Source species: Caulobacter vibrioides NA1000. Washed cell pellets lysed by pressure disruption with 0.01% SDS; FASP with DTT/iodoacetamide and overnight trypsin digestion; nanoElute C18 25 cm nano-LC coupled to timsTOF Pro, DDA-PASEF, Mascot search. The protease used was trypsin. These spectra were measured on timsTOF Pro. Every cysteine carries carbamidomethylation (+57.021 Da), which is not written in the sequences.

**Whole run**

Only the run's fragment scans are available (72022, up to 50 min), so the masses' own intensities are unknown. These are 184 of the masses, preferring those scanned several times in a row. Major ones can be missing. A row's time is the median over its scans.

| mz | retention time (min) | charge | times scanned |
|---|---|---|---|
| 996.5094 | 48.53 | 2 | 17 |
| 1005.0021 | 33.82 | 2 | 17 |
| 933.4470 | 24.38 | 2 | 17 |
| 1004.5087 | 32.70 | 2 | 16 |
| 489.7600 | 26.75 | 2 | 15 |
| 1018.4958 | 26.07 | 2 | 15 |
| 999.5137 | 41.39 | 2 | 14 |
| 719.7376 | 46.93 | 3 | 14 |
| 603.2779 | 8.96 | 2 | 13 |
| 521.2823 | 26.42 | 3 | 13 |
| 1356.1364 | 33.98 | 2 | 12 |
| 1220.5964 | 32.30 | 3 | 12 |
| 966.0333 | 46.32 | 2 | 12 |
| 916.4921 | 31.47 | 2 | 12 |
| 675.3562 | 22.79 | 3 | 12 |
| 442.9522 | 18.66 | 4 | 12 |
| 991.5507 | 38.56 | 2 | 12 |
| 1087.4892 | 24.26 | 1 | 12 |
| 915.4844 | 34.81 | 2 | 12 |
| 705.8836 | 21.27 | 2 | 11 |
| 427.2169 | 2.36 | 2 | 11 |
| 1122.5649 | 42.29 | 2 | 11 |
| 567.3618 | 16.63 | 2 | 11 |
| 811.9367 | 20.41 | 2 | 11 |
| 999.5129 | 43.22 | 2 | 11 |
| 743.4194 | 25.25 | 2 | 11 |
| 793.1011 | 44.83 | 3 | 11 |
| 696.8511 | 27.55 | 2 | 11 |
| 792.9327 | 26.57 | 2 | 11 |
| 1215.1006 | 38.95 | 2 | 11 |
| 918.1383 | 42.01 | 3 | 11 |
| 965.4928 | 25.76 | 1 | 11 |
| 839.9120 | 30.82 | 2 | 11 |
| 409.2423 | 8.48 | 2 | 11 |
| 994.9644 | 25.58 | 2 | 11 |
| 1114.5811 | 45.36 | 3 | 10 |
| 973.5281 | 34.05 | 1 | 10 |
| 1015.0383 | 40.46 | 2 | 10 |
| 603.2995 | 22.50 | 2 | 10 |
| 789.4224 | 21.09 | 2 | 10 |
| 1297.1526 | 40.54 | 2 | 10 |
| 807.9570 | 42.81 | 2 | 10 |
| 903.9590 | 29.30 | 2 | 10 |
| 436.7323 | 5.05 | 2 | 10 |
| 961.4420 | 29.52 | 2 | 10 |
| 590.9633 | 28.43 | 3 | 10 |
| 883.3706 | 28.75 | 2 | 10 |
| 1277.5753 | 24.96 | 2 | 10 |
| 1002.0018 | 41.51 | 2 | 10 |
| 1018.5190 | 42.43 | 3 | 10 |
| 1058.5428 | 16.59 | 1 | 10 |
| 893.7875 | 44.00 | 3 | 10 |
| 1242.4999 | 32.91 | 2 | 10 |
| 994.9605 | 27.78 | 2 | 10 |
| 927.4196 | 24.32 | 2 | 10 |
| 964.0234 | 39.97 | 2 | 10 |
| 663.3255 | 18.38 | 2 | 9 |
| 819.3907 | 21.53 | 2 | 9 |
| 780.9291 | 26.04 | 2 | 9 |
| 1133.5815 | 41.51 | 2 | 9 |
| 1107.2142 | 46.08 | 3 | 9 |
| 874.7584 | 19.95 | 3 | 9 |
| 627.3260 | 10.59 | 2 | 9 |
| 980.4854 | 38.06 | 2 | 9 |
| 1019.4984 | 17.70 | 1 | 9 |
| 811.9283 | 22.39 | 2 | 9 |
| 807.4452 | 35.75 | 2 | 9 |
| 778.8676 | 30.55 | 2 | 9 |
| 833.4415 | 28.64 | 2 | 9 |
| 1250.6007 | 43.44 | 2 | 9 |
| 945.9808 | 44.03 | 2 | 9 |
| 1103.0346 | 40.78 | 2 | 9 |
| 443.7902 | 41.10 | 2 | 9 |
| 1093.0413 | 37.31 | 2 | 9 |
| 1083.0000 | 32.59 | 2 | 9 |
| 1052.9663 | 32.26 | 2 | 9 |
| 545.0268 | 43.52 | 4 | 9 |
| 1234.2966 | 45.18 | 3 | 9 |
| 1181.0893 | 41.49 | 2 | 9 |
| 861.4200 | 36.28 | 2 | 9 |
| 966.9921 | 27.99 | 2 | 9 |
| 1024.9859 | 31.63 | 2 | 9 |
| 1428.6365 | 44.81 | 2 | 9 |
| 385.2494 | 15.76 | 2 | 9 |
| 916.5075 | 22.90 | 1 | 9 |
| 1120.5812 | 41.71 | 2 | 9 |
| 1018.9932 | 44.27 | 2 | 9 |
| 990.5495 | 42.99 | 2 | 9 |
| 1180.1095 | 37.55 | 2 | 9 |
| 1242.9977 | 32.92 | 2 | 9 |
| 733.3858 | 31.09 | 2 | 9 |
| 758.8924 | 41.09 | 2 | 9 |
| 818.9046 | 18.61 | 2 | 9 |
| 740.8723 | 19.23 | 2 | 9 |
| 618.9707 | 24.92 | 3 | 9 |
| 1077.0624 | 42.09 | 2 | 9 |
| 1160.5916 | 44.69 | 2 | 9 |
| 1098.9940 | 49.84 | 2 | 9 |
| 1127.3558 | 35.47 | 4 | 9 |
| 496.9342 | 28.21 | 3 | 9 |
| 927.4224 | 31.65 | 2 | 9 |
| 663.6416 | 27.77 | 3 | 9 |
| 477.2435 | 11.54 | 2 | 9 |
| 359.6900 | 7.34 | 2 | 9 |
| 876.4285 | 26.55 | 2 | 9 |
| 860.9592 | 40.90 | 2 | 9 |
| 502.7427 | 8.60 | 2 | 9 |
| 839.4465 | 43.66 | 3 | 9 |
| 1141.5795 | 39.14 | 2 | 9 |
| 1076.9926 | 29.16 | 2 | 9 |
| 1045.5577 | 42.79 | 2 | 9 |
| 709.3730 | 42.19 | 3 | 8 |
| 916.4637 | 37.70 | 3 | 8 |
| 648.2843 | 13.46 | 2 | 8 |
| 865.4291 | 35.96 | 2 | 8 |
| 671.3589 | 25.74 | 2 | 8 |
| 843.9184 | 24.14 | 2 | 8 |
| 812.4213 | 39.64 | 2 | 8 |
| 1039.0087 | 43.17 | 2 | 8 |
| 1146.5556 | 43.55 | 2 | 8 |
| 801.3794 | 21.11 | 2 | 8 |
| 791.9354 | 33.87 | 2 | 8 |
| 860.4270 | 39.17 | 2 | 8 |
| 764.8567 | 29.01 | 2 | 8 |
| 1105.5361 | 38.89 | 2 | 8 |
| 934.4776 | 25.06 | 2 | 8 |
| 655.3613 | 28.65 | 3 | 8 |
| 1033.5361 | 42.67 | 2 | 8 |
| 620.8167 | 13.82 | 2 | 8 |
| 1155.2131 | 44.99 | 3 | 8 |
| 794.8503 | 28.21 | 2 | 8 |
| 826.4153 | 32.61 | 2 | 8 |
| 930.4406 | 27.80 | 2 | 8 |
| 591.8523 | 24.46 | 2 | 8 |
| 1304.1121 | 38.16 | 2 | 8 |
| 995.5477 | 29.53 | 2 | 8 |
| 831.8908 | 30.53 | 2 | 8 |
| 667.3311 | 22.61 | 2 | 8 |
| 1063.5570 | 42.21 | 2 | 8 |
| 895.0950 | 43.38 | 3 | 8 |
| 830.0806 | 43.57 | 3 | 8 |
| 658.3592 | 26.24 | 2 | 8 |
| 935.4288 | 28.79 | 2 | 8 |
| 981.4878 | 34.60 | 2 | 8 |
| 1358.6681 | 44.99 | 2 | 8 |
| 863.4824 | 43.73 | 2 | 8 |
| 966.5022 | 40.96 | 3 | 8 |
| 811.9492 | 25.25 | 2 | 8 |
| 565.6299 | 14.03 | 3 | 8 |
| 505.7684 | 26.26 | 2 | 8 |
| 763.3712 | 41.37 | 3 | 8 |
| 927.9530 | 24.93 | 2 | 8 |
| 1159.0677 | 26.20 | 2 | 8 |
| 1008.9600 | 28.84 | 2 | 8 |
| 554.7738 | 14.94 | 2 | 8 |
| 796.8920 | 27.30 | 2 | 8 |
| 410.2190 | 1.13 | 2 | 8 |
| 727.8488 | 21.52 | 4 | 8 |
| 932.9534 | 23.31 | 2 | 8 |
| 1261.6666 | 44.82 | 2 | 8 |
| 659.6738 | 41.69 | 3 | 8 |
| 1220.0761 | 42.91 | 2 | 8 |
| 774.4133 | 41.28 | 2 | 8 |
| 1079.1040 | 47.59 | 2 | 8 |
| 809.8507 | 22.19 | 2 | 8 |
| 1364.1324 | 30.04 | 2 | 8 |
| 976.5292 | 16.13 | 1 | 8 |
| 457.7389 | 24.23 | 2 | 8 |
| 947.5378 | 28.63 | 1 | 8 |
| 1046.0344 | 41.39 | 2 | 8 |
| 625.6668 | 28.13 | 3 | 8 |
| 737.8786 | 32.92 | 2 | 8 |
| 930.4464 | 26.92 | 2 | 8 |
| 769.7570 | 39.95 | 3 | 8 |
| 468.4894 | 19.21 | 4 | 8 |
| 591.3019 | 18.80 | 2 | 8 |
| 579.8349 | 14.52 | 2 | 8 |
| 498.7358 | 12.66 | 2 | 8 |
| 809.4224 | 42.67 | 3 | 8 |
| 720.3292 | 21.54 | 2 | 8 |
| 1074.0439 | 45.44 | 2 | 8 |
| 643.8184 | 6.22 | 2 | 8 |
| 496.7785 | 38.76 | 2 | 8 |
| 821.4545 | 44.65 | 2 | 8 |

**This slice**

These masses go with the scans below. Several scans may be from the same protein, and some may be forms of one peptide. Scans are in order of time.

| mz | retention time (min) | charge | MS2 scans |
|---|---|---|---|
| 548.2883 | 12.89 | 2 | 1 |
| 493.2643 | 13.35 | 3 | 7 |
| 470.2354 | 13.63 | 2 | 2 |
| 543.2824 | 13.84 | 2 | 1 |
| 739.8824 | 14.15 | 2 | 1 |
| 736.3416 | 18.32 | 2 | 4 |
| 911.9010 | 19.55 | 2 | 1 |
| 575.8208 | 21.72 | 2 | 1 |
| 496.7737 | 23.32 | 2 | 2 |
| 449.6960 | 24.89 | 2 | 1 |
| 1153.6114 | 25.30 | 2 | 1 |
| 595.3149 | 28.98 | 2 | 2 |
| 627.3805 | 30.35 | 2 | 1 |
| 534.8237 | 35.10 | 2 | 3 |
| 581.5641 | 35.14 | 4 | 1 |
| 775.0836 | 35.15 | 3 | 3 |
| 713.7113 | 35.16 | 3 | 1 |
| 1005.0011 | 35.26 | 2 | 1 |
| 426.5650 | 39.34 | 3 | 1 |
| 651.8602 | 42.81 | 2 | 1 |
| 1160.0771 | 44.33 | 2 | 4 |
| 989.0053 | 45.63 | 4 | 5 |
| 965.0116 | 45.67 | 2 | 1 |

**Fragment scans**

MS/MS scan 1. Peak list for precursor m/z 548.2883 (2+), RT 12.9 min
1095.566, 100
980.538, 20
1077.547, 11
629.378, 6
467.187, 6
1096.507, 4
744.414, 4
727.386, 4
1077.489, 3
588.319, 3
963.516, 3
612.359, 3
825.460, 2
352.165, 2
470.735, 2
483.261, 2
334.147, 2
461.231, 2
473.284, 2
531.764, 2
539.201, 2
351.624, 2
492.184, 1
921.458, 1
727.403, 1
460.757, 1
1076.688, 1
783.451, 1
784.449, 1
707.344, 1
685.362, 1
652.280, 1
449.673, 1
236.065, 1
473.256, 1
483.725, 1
Candidate sequences:
- DHVDNAIRR (confidence 0.99)
From: PKHD-type hydroxylase CC_0027 (CC_0027, Q9AC39)
Peak labels: b3-H2O = 334.147, b3 = 352.165, b8 2+ = 461.231, b4 = 467.187, y5-NH3 = 612.359, y5 = 629.378, b6 = 652.280, y6-NH3 = 727.386, y6 = 744.414, y7-H2O = 825.460, b8 = 921.458, y8-NH3 = 963.516, y8 = 980.538, prec = 1095.566

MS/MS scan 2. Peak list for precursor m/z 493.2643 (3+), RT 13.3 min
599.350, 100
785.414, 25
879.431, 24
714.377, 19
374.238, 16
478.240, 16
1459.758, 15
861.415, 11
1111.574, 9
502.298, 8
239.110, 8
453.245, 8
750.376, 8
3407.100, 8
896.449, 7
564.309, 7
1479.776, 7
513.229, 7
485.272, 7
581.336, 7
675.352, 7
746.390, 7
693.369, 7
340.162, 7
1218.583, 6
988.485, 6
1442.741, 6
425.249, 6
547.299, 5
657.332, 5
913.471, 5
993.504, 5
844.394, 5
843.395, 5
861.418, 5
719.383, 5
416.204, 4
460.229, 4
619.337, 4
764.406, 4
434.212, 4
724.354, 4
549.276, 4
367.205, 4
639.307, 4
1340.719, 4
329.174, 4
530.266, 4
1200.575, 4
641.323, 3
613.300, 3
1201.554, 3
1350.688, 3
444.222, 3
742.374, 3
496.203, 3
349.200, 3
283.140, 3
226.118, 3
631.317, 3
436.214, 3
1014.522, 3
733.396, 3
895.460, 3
Candidate sequences:
- HTKPTQADPQGGIK (confidence 0.99)
From: Large ribosomal subunit protein uL24 (rplX, B8H4E5)
Peak labels: int(PQ) = 226.118, b2 = 239.110, int(PQG) = 283.140, int(PQGG) = 340.162, b3-H2O = 349.200, b3 = 367.205, y4 = 374.238, int(PQGGI) = 453.245, y5-NH3 = 485.272, y5 = 502.298, int(PTQAD) = 513.229, b5-H2O = 547.299, y6 = 599.350, b13-H2O 2+ = 657.332, b6-H2O = 675.352, b6 = 693.369, y7 = 714.377, b7-H2O = 746.390, b7 = 764.406, y8 = 785.414, b8-H2O = 861.418, b8 = 879.431, y9-H2O = 895.460, y9-NH3 = 896.449, y9 = 913.471, y10 = 1014.522, y11 = 1111.574, b12-H2O = 1200.575, b12-NH3 = 1201.554, b12 = 1218.583, y13 = 1340.719

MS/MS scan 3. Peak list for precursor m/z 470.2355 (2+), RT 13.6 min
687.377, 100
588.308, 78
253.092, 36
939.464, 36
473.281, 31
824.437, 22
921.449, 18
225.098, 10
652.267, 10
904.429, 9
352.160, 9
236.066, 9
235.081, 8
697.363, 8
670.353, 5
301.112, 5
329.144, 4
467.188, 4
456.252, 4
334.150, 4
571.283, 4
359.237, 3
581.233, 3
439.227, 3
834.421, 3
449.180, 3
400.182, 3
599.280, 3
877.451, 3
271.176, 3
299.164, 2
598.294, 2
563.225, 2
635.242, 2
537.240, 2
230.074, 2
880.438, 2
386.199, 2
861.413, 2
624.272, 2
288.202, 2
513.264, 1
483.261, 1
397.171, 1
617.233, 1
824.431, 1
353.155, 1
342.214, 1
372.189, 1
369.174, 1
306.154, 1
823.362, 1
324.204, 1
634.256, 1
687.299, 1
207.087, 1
Relative to scan 1, this peptide measures about 156.11 Da lighter. Shared peaks include scan 1's b3, b4 and b6. Shifted by that mass: scan 1's y5 to 473.281 (y4 here), y6 to 588.308 (y5 here), y8 to 824.437 (y7 here).
Candidate sequences:
- DHVDNAIR (confidence 0.99)
From: PKHD-type hydroxylase CC_0027 (CC_0027, Q9AC39)
Peak labels: a2 = 225.098, b2-H2O = 235.081, b2 = 253.092, y2-NH3 = 271.176, y2 = 288.202, int(DNA) = 301.112, int(VDN) = 329.144, b3-H2O = 334.150, y3-NH3 = 342.214, b3 = 352.160, y3 = 359.237, int(VDNA) = 400.182, b4-H2O = 449.180, y4-NH3 = 456.252, b4 = 467.188, y4 = 473.281, b5-H2O = 563.225, y5-NH3 = 571.283, b5 = 581.233, y5 = 588.308, a6 = 624.272, b6-H2O = 634.256, b6-NH3 = 635.242, b6 = 652.267, y6-NH3 = 670.353, y6 = 687.377, y7 = 824.437, prec = 939.464

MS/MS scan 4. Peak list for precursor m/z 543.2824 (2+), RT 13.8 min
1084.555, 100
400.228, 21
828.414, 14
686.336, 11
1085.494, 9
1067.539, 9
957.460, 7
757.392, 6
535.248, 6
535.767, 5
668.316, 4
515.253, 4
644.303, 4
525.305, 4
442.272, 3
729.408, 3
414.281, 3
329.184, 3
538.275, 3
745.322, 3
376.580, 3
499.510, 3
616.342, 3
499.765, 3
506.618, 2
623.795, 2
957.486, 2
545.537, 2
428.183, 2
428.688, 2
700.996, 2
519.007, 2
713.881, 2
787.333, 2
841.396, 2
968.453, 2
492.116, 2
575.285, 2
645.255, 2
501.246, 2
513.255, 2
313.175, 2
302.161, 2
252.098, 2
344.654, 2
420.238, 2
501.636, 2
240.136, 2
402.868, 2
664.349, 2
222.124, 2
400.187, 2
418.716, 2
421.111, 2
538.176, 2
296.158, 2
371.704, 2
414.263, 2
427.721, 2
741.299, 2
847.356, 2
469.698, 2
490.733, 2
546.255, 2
Candidate sequences: none found

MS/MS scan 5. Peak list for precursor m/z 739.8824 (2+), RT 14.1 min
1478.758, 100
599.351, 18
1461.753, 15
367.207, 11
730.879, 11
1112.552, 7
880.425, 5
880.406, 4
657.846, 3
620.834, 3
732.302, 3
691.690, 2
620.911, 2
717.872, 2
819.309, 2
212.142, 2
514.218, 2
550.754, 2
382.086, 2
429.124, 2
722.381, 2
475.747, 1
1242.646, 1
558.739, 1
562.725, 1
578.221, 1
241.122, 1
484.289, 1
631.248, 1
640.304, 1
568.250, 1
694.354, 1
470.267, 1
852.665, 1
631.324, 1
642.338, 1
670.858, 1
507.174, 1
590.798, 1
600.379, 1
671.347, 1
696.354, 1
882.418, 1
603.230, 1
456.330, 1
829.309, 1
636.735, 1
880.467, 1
Relative to scan 2, this peptide measures about 0.98 Da heavier. Shared peaks include that scan's b3 and y6. Shifted by that mass: that scan's b6 to 694.354, b8 to 880.425, y11 to 1112.552.
Candidate sequences:
- HTKPTQ(deam)ADPQGGIK (confidence 0.60)
From: Large ribosomal subunit protein uL24 (rplX, B8H4E5), if the peptide is right
Peak labels: b3 = 367.207, int(PTQ(deam)AD) = 514.218, y6 = 599.351, y12 2+ = 620.834, y13 2+ = 671.347, b6 = 694.354, y7-H2O = 696.354, prec-H2O 2+ = 730.879, b8 = 880.425, y11 = 1112.552, prec = 1478.758

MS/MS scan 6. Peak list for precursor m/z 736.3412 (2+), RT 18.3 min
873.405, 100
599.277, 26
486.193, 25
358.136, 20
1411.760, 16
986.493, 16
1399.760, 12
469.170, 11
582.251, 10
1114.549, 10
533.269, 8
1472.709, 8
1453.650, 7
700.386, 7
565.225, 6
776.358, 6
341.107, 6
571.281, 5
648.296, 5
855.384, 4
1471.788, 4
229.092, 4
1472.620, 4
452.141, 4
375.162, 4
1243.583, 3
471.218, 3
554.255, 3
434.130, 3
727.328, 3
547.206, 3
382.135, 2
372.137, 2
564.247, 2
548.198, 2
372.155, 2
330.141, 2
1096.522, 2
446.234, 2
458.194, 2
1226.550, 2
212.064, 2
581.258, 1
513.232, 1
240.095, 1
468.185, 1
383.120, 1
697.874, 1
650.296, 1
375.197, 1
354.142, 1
Candidate sequences:
- NNEQLPQDSAEAR (confidence 0.99)
From: PKHD-type hydroxylase CC_0027 (CC_0027, Q9AC39)
Peak labels: b2-NH3 = 212.064, b2 = 229.092, a3 = 330.141, b3-NH3 = 341.107, b3 = 358.136, y3 = 375.197, y4 = 446.234, b4-H2O = 468.185, b4-NH3 = 469.170, b4 = 486.193, y5 = 533.269, a5 = 571.281, b5-H2O = 581.258, b5-NH3 = 582.251, b5 = 599.277, y6 = 648.296, prec-H2O 2+ = 727.328, y7 = 776.358, y8-H2O = 855.384, y8 = 873.405, y9 = 986.493, y10-H2O = 1096.522, y10 = 1114.549, b11 = 1226.550, y11 = 1243.583

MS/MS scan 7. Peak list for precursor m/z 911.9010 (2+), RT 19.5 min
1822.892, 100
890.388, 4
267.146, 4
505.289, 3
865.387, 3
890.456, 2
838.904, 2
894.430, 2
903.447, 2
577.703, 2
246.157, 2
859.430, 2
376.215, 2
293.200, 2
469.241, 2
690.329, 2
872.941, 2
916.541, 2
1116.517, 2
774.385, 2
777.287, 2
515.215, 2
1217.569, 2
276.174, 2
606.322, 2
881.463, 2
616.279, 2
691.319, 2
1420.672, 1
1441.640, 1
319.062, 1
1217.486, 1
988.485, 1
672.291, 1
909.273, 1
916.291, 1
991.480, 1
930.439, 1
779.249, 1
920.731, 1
Candidate sequences: unassigned

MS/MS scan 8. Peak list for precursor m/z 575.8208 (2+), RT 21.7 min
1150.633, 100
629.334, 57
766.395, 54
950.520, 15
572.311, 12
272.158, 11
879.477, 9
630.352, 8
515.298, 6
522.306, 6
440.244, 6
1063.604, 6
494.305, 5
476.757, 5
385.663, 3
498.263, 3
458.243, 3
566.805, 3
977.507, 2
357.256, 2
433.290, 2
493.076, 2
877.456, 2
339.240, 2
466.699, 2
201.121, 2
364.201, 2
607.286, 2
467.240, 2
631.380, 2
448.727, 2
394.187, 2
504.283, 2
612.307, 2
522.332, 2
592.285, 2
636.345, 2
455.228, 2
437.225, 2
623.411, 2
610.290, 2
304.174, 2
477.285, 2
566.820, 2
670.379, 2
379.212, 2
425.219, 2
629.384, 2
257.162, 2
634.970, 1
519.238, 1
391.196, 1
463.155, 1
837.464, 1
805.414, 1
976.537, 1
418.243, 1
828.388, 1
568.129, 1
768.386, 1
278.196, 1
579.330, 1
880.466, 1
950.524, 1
Candidate sequences:
- SLALHGGPSGVR (confidence 0.99)
From: Death on curing toxin protein doc (doc, A0A0H3CDD2)
Peak labels: b2 = 201.121, y2-NH3 = 257.162, b3 = 272.158, int(ALHG) = 379.212, y4 = 418.243, y9 2+ = 440.244, y10-NH3 2+ = 467.240, y5-NH3 = 498.263, b5-H2O = 504.283, y5 = 515.298, b5 = 522.306, prec-H2O 2+ = 566.820, y6 = 572.311, b6 = 579.330, y7-NH3 = 612.307, y7 = 629.334, b7 = 636.345, y8 = 766.395, b10 = 877.456, y9 = 879.477, y10 = 950.520, b11 = 976.537, y11 = 1063.604, prec = 1150.633

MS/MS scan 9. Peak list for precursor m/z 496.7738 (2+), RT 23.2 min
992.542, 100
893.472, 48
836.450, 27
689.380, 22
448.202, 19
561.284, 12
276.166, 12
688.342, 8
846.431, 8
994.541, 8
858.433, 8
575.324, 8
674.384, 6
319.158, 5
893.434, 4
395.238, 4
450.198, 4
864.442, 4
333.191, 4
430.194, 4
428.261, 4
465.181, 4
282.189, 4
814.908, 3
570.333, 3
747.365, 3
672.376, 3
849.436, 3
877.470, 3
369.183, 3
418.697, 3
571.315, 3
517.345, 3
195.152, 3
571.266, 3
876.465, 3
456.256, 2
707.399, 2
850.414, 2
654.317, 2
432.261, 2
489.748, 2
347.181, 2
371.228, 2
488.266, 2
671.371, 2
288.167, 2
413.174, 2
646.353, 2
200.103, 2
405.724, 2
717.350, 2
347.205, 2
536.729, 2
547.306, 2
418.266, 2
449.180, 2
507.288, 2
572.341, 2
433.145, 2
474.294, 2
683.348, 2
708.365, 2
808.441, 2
Candidate sequences:
- VGFKIEGDK (confidence 0.99)
From: Large ribosomal subunit protein uL24 (rplX, B8H4E5)
Peak labels: a3 = 276.166, y3 = 319.158, int(GFK) = 333.191, int(KIE) = 371.228, y4-H2O = 430.194, b4 = 432.261, y4 = 448.202, prec-NH3 2+ = 488.266, y5 = 561.284, y6-H2O = 671.371, b6 = 674.384, y6 = 689.380, y7 = 836.450, b8 = 846.431, y8 = 893.472, prec = 992.542

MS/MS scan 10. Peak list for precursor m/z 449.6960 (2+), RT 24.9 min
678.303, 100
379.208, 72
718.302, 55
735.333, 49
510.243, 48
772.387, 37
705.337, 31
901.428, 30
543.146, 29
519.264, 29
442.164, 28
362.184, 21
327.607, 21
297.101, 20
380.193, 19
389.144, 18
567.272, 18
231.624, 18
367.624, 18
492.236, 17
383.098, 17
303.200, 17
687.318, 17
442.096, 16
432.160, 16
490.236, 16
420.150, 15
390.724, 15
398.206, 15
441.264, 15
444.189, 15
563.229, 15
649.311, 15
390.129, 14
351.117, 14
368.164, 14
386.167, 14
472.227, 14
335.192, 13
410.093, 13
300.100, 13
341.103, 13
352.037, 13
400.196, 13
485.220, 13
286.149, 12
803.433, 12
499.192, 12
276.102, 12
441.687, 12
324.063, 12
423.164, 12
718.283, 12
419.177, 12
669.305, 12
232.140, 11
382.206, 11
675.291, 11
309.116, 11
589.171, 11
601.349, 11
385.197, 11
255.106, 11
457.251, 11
Candidate sequences:
- YGE(-h2o)GMGFR (confidence 0.90)
From: PKHD-type hydroxylase CC_0027 (CC_0027, Q9AC39)
Peak labels: int(E(-h2o)GM) = 300.100, y3-NH3 = 362.184, y7 2+ = 368.164, y3 = 379.208, b4 = 389.144, y4-H2O = 492.236, y4 = 510.243, y5 = 567.272, y6 = 678.303, y7-NH3 = 718.302, y7 = 735.333

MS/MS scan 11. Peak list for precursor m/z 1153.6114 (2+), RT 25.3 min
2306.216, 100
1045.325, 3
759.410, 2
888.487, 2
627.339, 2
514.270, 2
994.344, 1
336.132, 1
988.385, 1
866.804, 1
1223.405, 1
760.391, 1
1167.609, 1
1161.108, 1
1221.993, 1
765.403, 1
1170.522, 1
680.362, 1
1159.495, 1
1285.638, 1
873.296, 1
Candidate sequences:
- NKEAALHVSNVAVVDSNGKPTR (confidence 0.60)
From: Large ribosomal subunit protein uL24 (rplX, B8H4E5), if the peptide is right
Peak labels: b5 = 514.270, b6 = 627.339, y7 = 759.410, b15-H2O 2+ = 765.403, y17-NH3 2+ = 888.487, prec = 2306.216

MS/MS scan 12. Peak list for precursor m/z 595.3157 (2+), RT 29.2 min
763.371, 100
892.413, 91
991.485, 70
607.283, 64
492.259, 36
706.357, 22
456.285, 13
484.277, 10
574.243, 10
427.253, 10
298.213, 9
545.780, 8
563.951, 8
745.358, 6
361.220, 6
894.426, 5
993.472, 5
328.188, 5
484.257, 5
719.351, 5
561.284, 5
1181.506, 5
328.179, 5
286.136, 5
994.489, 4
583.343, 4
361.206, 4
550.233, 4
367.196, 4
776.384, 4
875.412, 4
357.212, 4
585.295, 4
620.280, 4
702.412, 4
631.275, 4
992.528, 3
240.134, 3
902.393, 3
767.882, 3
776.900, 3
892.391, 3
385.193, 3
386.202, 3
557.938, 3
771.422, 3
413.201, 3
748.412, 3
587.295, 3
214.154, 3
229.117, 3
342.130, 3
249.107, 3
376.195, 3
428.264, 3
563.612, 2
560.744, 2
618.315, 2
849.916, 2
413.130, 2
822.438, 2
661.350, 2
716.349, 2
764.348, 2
Candidate sequences:
- VVVEGVN(deam)MVSR (confidence 0.99)
From: Large ribosomal subunit protein uL24 (rplX, B8H4E5)
Peak labels: int(VE) = 229.117, b3 = 298.213, int(VVE) = 328.188, y3 = 361.220, b4 = 427.253, b5 = 484.277, y4 = 492.259, y10 2+ = 545.780, b6 = 583.343, y5 = 607.283, y6 = 706.357, y7-H2O = 745.358, y7 = 763.371, y8 = 892.413, y9 = 991.485

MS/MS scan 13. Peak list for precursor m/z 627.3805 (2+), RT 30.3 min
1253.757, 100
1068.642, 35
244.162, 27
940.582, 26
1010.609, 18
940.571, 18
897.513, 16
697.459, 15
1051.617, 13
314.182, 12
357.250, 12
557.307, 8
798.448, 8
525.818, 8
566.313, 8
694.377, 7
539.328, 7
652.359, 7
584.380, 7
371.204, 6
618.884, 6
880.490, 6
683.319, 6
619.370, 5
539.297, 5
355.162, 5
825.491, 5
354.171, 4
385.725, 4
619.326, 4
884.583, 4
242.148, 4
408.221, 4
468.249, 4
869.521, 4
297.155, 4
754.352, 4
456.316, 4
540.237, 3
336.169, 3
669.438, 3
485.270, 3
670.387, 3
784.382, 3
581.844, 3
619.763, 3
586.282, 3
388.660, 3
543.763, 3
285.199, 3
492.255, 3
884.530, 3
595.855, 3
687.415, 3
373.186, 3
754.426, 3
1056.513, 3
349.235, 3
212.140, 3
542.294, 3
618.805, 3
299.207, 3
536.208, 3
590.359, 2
Candidate sequences:
- GKQGSVLQVLPK (confidence 0.99)
From: Large ribosomal subunit protein uL24 (rplX, B8H4E5)
Peak labels: int(LQ) = 242.148, y2 = 244.162, b3-NH3 = 297.155, b3 = 314.182, y6 2+ = 349.235, b4-NH3 = 354.171, y3 = 357.250, b4 = 371.204, y4 = 456.316, y10-H2O 2+ = 525.818, b6-H2O = 539.297, b6 = 557.307, y5 = 584.380, y11-NH3 2+ = 590.359, b7 = 670.387, y6 = 697.459, b8 = 798.448, a9 = 869.521, b9-NH3 = 880.490, b9 = 897.513, y9 = 940.582, b10 = 1010.609, y10-NH3 = 1051.617, y10 = 1068.642, prec = 1253.757

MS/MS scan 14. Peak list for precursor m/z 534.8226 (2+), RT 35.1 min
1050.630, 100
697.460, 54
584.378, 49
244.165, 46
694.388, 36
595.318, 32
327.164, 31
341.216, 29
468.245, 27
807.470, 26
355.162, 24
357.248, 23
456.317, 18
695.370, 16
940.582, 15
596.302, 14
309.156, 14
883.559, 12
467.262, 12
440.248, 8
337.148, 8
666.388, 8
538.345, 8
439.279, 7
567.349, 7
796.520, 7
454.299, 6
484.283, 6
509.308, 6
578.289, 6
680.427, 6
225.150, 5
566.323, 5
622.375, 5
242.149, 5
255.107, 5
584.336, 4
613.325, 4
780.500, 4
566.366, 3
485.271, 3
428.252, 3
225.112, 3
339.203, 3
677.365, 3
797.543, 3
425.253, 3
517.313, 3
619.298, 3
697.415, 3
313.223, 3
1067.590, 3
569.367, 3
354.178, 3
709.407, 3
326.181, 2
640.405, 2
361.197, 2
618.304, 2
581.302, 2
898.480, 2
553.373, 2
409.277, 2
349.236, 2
Relative to scan 13, this peptide measures about 185.12 Da lighter. Shared peaks include scan 13's y2, y3, y4, y5, y6, y6 2+ and y9. Moved by the same mass: that scan's b7 to 485.271 (b5 here), b8 to 613.325 (b6 here).
Candidate sequences:
- QGSVLQVLPK (confidence 0.99)
From: Large ribosomal subunit protein uL24 (rplX, B8H4E5)
Peak labels: int(LQ) = 242.149, y2 = 244.165, b3-H2O = 255.107, int(VLQ) = 341.216, y6 2+ = 349.236, b4-H2O = 354.178, b4-NH3 = 355.162, y3 = 357.248, int(SVLQ) = 428.252, int(LQVL) = 454.299, y4 = 456.317, b5-H2O = 467.262, b5-NH3 = 468.245, b5 = 485.271, y5-NH3 = 567.349, y5 = 584.378, b6-H2O = 595.318, b6-NH3 = 596.302, b6 = 613.325, y6-NH3 = 680.427, b7-H2O = 694.388, b7-NH3 = 695.370, y6 = 697.460, y7 = 796.520, b8-H2O = 807.470, y8 = 883.559, y9 = 940.582

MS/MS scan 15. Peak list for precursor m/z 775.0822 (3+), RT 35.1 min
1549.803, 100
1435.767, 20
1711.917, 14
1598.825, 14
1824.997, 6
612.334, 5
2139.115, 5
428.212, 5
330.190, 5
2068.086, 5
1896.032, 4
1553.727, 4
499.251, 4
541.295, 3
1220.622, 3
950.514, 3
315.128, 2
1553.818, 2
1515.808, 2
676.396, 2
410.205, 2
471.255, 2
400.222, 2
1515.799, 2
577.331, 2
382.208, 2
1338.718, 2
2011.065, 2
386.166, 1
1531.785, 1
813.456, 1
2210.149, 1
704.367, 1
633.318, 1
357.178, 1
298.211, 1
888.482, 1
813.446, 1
Candidate sequences:
- LAAGDAILYPSTSLHHVTTVTR (confidence 0.99)
From: PKHD-type hydroxylase CC_0027 (CC_0027, Q9AC39)
Peak labels: int(AIL) = 298.211, int(AAGD) = 315.128, y6-NH3 2+ = 330.190, int(GDAI) = 357.178, b5-H2O = 410.205, b5 = 428.212, a6 = 471.255, b6 = 499.251, y5 = 577.331, b7 = 612.334, y6 = 676.396, y7 = 813.456, b9 = 888.482, y8 = 950.514, y12 = 1338.718, y13 = 1435.767, y14 = 1598.825, y15 = 1711.917, y16 = 1824.997, y17 = 1896.032, y18 = 2011.065, y19 = 2068.086, y20 = 2139.115, y21 = 2210.149

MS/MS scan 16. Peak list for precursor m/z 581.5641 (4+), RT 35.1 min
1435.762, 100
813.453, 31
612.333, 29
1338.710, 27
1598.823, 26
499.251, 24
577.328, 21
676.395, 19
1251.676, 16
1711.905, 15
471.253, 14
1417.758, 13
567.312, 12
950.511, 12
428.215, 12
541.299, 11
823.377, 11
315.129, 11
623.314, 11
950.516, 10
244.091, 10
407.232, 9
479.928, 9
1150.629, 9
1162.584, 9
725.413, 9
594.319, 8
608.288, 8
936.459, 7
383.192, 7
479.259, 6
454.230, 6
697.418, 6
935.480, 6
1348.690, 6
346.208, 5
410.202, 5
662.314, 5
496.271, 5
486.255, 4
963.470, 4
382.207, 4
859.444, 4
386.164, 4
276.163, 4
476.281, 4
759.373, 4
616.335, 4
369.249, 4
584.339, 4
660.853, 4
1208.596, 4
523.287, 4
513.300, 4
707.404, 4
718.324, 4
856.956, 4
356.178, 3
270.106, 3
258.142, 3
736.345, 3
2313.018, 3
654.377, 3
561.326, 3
Same neutral mass as scan 15, at another charge and at about the same time. Shared peaks include scan 15's y5, y6, y7, y8, y12, y13, y14 and y15.
Candidate sequences:
- LAAGDAILYPSTSLHHVTTVTR (confidence 0.99)
From: PKHD-type hydroxylase CC_0027 (CC_0027, Q9AC39)
Peak labels: int(AGD) = 244.091, y2 = 276.163, int(AAGD) = 315.129, y7 2+ = 407.232, b5-H2O = 410.202, b5 = 428.215, a6 = 471.253, y4 = 476.281, y13 3+ = 479.259, int(PSTSL) = 486.255, b6 = 499.251, y5 = 577.328, a7 = 584.339, b7-H2O = 594.319, b7 = 612.333, int(PSTSLH) = 623.314, y12-H2O 2+ = 660.853, y6 = 676.395, a8 = 697.418, b8-H2O = 707.404, b8 = 725.413, y7 = 813.453, y8 = 950.516, y10 = 1150.629, y11 = 1251.676, y12 = 1338.710, y13-H2O = 1417.758, y13 = 1435.762, y14 = 1598.823, y15 = 1711.905
Another precursor seems to contribute: LNLSQMMAQK (2+), giving y3 = 346.208, y5 = 608.288, y6 = 736.345, y7 = 823.377, y8 = 936.459

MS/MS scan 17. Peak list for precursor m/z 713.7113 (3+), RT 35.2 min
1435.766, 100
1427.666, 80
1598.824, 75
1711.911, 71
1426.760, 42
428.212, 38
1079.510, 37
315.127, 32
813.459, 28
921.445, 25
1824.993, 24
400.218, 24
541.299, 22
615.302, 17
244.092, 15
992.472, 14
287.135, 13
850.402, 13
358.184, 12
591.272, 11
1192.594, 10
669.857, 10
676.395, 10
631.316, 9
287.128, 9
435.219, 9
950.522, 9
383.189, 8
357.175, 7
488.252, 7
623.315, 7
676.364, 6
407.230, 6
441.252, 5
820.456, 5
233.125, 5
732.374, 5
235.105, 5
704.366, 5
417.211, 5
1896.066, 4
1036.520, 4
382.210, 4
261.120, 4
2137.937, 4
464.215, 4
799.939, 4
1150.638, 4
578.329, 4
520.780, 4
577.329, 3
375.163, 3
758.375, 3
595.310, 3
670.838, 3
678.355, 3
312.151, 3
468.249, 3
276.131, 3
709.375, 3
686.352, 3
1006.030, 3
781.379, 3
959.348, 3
Compared with scan 15, this peptide measures about 184.11 Da lighter. Recurring here: scan 15's y6, y7, y8, y13, y14, y15, y16 and y17. Shifted by that mass: scan 15's b7 to 428.212 (b5 here), b9 to 704.366 (b7 here).
Candidate sequences:
- AGDAILYPSTSLHHVTTVTR (confidence 0.99)
From: PKHD-type hydroxylase CC_0027 (CC_0027, Q9AC39)
Peak labels: b3 = 244.092, a4 = 287.135, b4 = 315.127, int(GDAI) = 357.175, a5 = 400.218, y7 2+ = 407.230, b5 = 428.212, b6 = 541.299, y5 = 577.329, int(PSTSLH) = 623.315, y12 2+ = 669.857, a7 = 676.364, y6 = 676.395, b7-H2O = 686.352, b7 = 704.366, y13-H2O 2+ = 709.375, b14 2+ = 732.374, y7 = 813.459, y8 = 950.522, y18 2+ = 1006.030, y10 = 1150.638, y13 = 1435.766, y14 = 1598.824, y15 = 1711.911, y16 = 1824.993, y17 = 1896.066

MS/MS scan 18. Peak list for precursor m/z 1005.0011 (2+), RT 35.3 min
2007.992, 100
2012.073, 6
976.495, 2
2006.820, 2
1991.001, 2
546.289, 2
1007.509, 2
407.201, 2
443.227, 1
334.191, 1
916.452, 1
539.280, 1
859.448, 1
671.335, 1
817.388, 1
Candidate sequences: not identified

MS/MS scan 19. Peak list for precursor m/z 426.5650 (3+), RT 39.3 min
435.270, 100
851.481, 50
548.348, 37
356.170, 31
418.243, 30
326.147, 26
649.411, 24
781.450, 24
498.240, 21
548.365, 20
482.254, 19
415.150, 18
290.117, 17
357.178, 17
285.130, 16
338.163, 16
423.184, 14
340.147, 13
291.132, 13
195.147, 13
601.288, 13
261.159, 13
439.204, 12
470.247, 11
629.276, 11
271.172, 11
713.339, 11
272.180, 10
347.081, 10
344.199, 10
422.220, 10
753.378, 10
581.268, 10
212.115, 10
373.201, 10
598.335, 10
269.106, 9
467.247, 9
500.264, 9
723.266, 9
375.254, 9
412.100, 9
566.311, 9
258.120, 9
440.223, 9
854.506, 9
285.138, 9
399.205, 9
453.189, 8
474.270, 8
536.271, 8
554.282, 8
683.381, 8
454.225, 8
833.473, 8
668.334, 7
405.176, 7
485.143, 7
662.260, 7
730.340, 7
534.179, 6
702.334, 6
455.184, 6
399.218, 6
Candidate sequences:
- AAFHAMTLFLR (confidence 0.99)
From: Death on curing toxin protein doc (doc, A0A0H3CDD2)
Peak labels: y2-NH3 = 271.172, int(AFH) = 356.170, y3-NH3 = 418.243, b8 2+ = 422.220, y3 = 435.270, a5 = 470.247, b5 = 498.240, y4 = 548.348, a6 = 601.288, b6 = 629.276, y5 = 649.411, a7 = 702.334, b7 = 730.340, y7-H2O = 833.473, y7 = 851.481

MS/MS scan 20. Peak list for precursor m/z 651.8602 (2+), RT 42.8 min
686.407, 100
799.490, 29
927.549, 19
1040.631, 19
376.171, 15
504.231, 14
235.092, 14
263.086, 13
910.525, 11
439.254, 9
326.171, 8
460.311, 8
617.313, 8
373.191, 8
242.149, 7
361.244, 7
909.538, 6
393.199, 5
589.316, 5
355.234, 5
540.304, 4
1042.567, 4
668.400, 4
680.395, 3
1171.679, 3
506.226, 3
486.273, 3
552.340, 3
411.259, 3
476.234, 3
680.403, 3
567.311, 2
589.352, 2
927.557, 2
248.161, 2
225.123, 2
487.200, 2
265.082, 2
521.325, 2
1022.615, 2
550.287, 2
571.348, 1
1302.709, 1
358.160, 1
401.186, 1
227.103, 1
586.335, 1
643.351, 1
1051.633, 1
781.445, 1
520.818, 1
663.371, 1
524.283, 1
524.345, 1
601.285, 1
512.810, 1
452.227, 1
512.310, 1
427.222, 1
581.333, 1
Candidate sequences:
- MMLQIPEVLTK (confidence 0.99)
From: PKHD-type hydroxylase CC_0027 (CC_0027, Q9AC39)
Peak labels: int(PE) = 227.103, a2 = 235.092, int(LQ) = 242.149, y2 = 248.161, b2 = 263.086, int(PEV) = 326.171, int(LQI) = 355.234, b3-H2O = 358.160, y3 = 361.244, int(MLQ) = 373.191, b3 = 376.171, int(IPEV) = 439.254, y4 = 460.311, a4 = 476.234, int(MLQI) = 486.273, b4-NH3 = 487.200, b4 = 504.231, y9-NH3 2+ = 512.310, y9-NH3 2+ iso1 = 512.810, y9 2+ = 520.818, int(PEVLT) = 540.304, y5-H2O = 571.348, y10 2+ = 586.335, a5 = 589.316, y5 = 589.352, b5 = 617.313, prec-NH3 2+ = 643.351, y6-H2O = 668.400, y6 = 686.407, y7 = 799.490, y8-H2O = 909.538, y8-NH3 = 910.525, y8 = 927.549, y9-H2O = 1022.615, y9 = 1040.631, y10 = 1171.679, prec = 1302.709

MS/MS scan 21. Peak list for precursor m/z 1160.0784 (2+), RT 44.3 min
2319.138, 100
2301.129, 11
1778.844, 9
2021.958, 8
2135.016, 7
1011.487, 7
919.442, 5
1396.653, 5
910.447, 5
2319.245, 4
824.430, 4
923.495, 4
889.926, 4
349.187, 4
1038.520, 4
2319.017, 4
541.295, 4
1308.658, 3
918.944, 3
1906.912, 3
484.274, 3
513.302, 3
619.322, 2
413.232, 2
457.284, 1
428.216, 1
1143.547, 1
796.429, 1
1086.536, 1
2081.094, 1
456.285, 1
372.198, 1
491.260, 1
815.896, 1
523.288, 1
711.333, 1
Candidate sequences:
- AILDAGPWVDGNVTSGFQAAMAK (confidence 0.99)
From: PKHD-type hydroxylase CC_0027 (CC_0027, Q9AC39)
Peak labels: y3 = 349.187, b4 = 413.232, b5 = 484.274, y5 = 491.260, a6 = 513.302, b6-H2O = 523.288, b6 = 541.295, y6 = 619.322, a8 = 796.429, b8 = 824.430, y17 2+ = 889.926, y9 = 910.447, b9 = 923.495, y10 = 1011.487, b10 = 1038.520, b13 = 1308.658, y14 = 1396.653, y17 = 1778.844, y19 = 1906.912, y20 = 2021.958, y21 = 2135.016, prec = 2319.138

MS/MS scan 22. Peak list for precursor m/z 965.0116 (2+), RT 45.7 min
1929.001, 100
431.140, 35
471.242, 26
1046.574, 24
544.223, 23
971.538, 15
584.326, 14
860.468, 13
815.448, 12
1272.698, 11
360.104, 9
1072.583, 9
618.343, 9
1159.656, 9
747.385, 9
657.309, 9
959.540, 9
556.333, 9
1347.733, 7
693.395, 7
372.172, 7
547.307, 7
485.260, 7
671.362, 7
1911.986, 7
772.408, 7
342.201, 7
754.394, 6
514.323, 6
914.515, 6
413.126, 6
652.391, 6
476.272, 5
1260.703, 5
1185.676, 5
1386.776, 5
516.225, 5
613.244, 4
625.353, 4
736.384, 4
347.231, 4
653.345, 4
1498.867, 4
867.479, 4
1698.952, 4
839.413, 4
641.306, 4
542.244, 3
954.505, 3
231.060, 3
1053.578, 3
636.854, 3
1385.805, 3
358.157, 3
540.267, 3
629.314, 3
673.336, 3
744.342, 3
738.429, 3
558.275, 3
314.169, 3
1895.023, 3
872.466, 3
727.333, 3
Candidate sequences:
- DDEAILSLTGVYHNLLR (confidence 0.99)
From: PKHD-type hydroxylase CC_0027 (CC_0027, Q9AC39)
Peak labels: b2 = 231.060, int(EAI) = 314.169, b3 = 360.104, b4-H2O = 413.126, b4 = 431.140, a5 = 516.225, b5 = 544.223, y10-H2O 2+ = 584.326, a6 = 629.314, y11 2+ = 636.854, y5 = 652.391, b6 = 657.309, y12 2+ = 693.395, b7 = 744.342, y6 = 815.448, b8-H2O = 839.413, y7 = 914.515, y8-NH3 = 954.505, y8 = 971.538, y9 = 1072.583, y10 = 1185.676, y11 = 1272.698, y12 = 1385.805, y13 = 1498.867, y15 = 1698.952, prec = 1929.001

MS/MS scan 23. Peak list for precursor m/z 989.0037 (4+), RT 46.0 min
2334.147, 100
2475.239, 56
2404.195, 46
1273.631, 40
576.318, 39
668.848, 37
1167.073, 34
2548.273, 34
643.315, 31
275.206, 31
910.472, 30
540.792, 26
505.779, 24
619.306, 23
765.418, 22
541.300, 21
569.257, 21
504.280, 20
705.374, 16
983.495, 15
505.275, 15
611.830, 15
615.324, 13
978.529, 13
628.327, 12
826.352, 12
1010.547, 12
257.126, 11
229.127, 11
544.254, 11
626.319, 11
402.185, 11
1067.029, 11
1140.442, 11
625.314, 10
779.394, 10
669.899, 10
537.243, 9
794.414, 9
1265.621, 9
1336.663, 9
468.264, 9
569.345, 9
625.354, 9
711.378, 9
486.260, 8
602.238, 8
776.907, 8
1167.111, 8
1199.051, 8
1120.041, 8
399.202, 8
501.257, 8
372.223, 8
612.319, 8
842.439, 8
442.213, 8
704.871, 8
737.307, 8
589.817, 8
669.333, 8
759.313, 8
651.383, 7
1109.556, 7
Candidate sequences: unidentified

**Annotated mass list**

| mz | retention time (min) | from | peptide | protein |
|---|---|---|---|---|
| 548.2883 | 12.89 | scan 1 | DHVDNAIRR | CC_0027 |
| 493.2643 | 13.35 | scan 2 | HTKPTQADPQGGIK | rplX |
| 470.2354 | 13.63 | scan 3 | DHVDNAIR | CC_0027 |
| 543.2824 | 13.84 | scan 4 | unlabelled | - |
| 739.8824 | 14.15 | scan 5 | HTKPTQ(deam)ADPQGGIK (uncertain) | rplX, if the peptide is right |
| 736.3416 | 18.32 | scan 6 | NNEQLPQDSAEAR | CC_0027 |
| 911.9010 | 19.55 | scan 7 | unlabelled | - |
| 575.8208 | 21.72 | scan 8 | SLALHGGPSGVR | doc |
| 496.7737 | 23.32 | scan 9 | VGFKIEGDK | rplX |
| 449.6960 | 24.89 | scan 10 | YGE(-h2o)GMGFR | CC_0027 |
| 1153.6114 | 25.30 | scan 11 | NKEAALHVSNVAVVDSNGKPTR (uncertain) | rplX, if the peptide is right |
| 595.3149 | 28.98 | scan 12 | VVVEGVN(deam)MVSR | rplX |
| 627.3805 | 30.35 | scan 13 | GKQGSVLQVLPK | rplX |
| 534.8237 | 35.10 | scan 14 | QGSVLQVLPK | rplX |
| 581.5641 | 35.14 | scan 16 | LAAGDAILYPSTSLHHVTTVTR | CC_0027 |
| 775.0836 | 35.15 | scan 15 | LAAGDAILYPSTSLHHVTTVTR | CC_0027 |
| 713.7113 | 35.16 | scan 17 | AGDAILYPSTSLHHVTTVTR | CC_0027 |
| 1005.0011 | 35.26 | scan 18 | unlabelled | - |
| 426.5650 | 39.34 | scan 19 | AAFHAMTLFLR | doc |
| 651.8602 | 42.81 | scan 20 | MMLQIPEVLTK | CC_0027 |
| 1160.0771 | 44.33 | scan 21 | AILDAGPWVDGNVTSGFQAAMAK | CC_0027 |
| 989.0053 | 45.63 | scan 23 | unlabelled | - |
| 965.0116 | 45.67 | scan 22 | DDEAILSLTGVYHNLLR | CC_0027 |

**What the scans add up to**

- Scans 1, 3, 6, 10, 15, 16, 17, 20, 21 and 22: 9 peptides of PKHD-type hydroxylase CC_0027 (CC_0027, Q9AC39). These scans cover residues 1-11, 19-54, 87-103, 145-166 and 206-222 of its 227 residues.
- Scans 2, 9, 12, 13 and 14: 5 peptides of Large ribosomal subunit protein uL24 (rplX, B8H4E5). These scans cover residues 20-31, 35-59 and 82-90 of its 104 residues. Scans 5 and 11 may belong here too.
- Scans 8 and 19: 2 peptides of Death on curing toxin protein doc (doc, A0A0H3CDD2). These scans cover residues 22-33 and 81-91 of its 130 residues.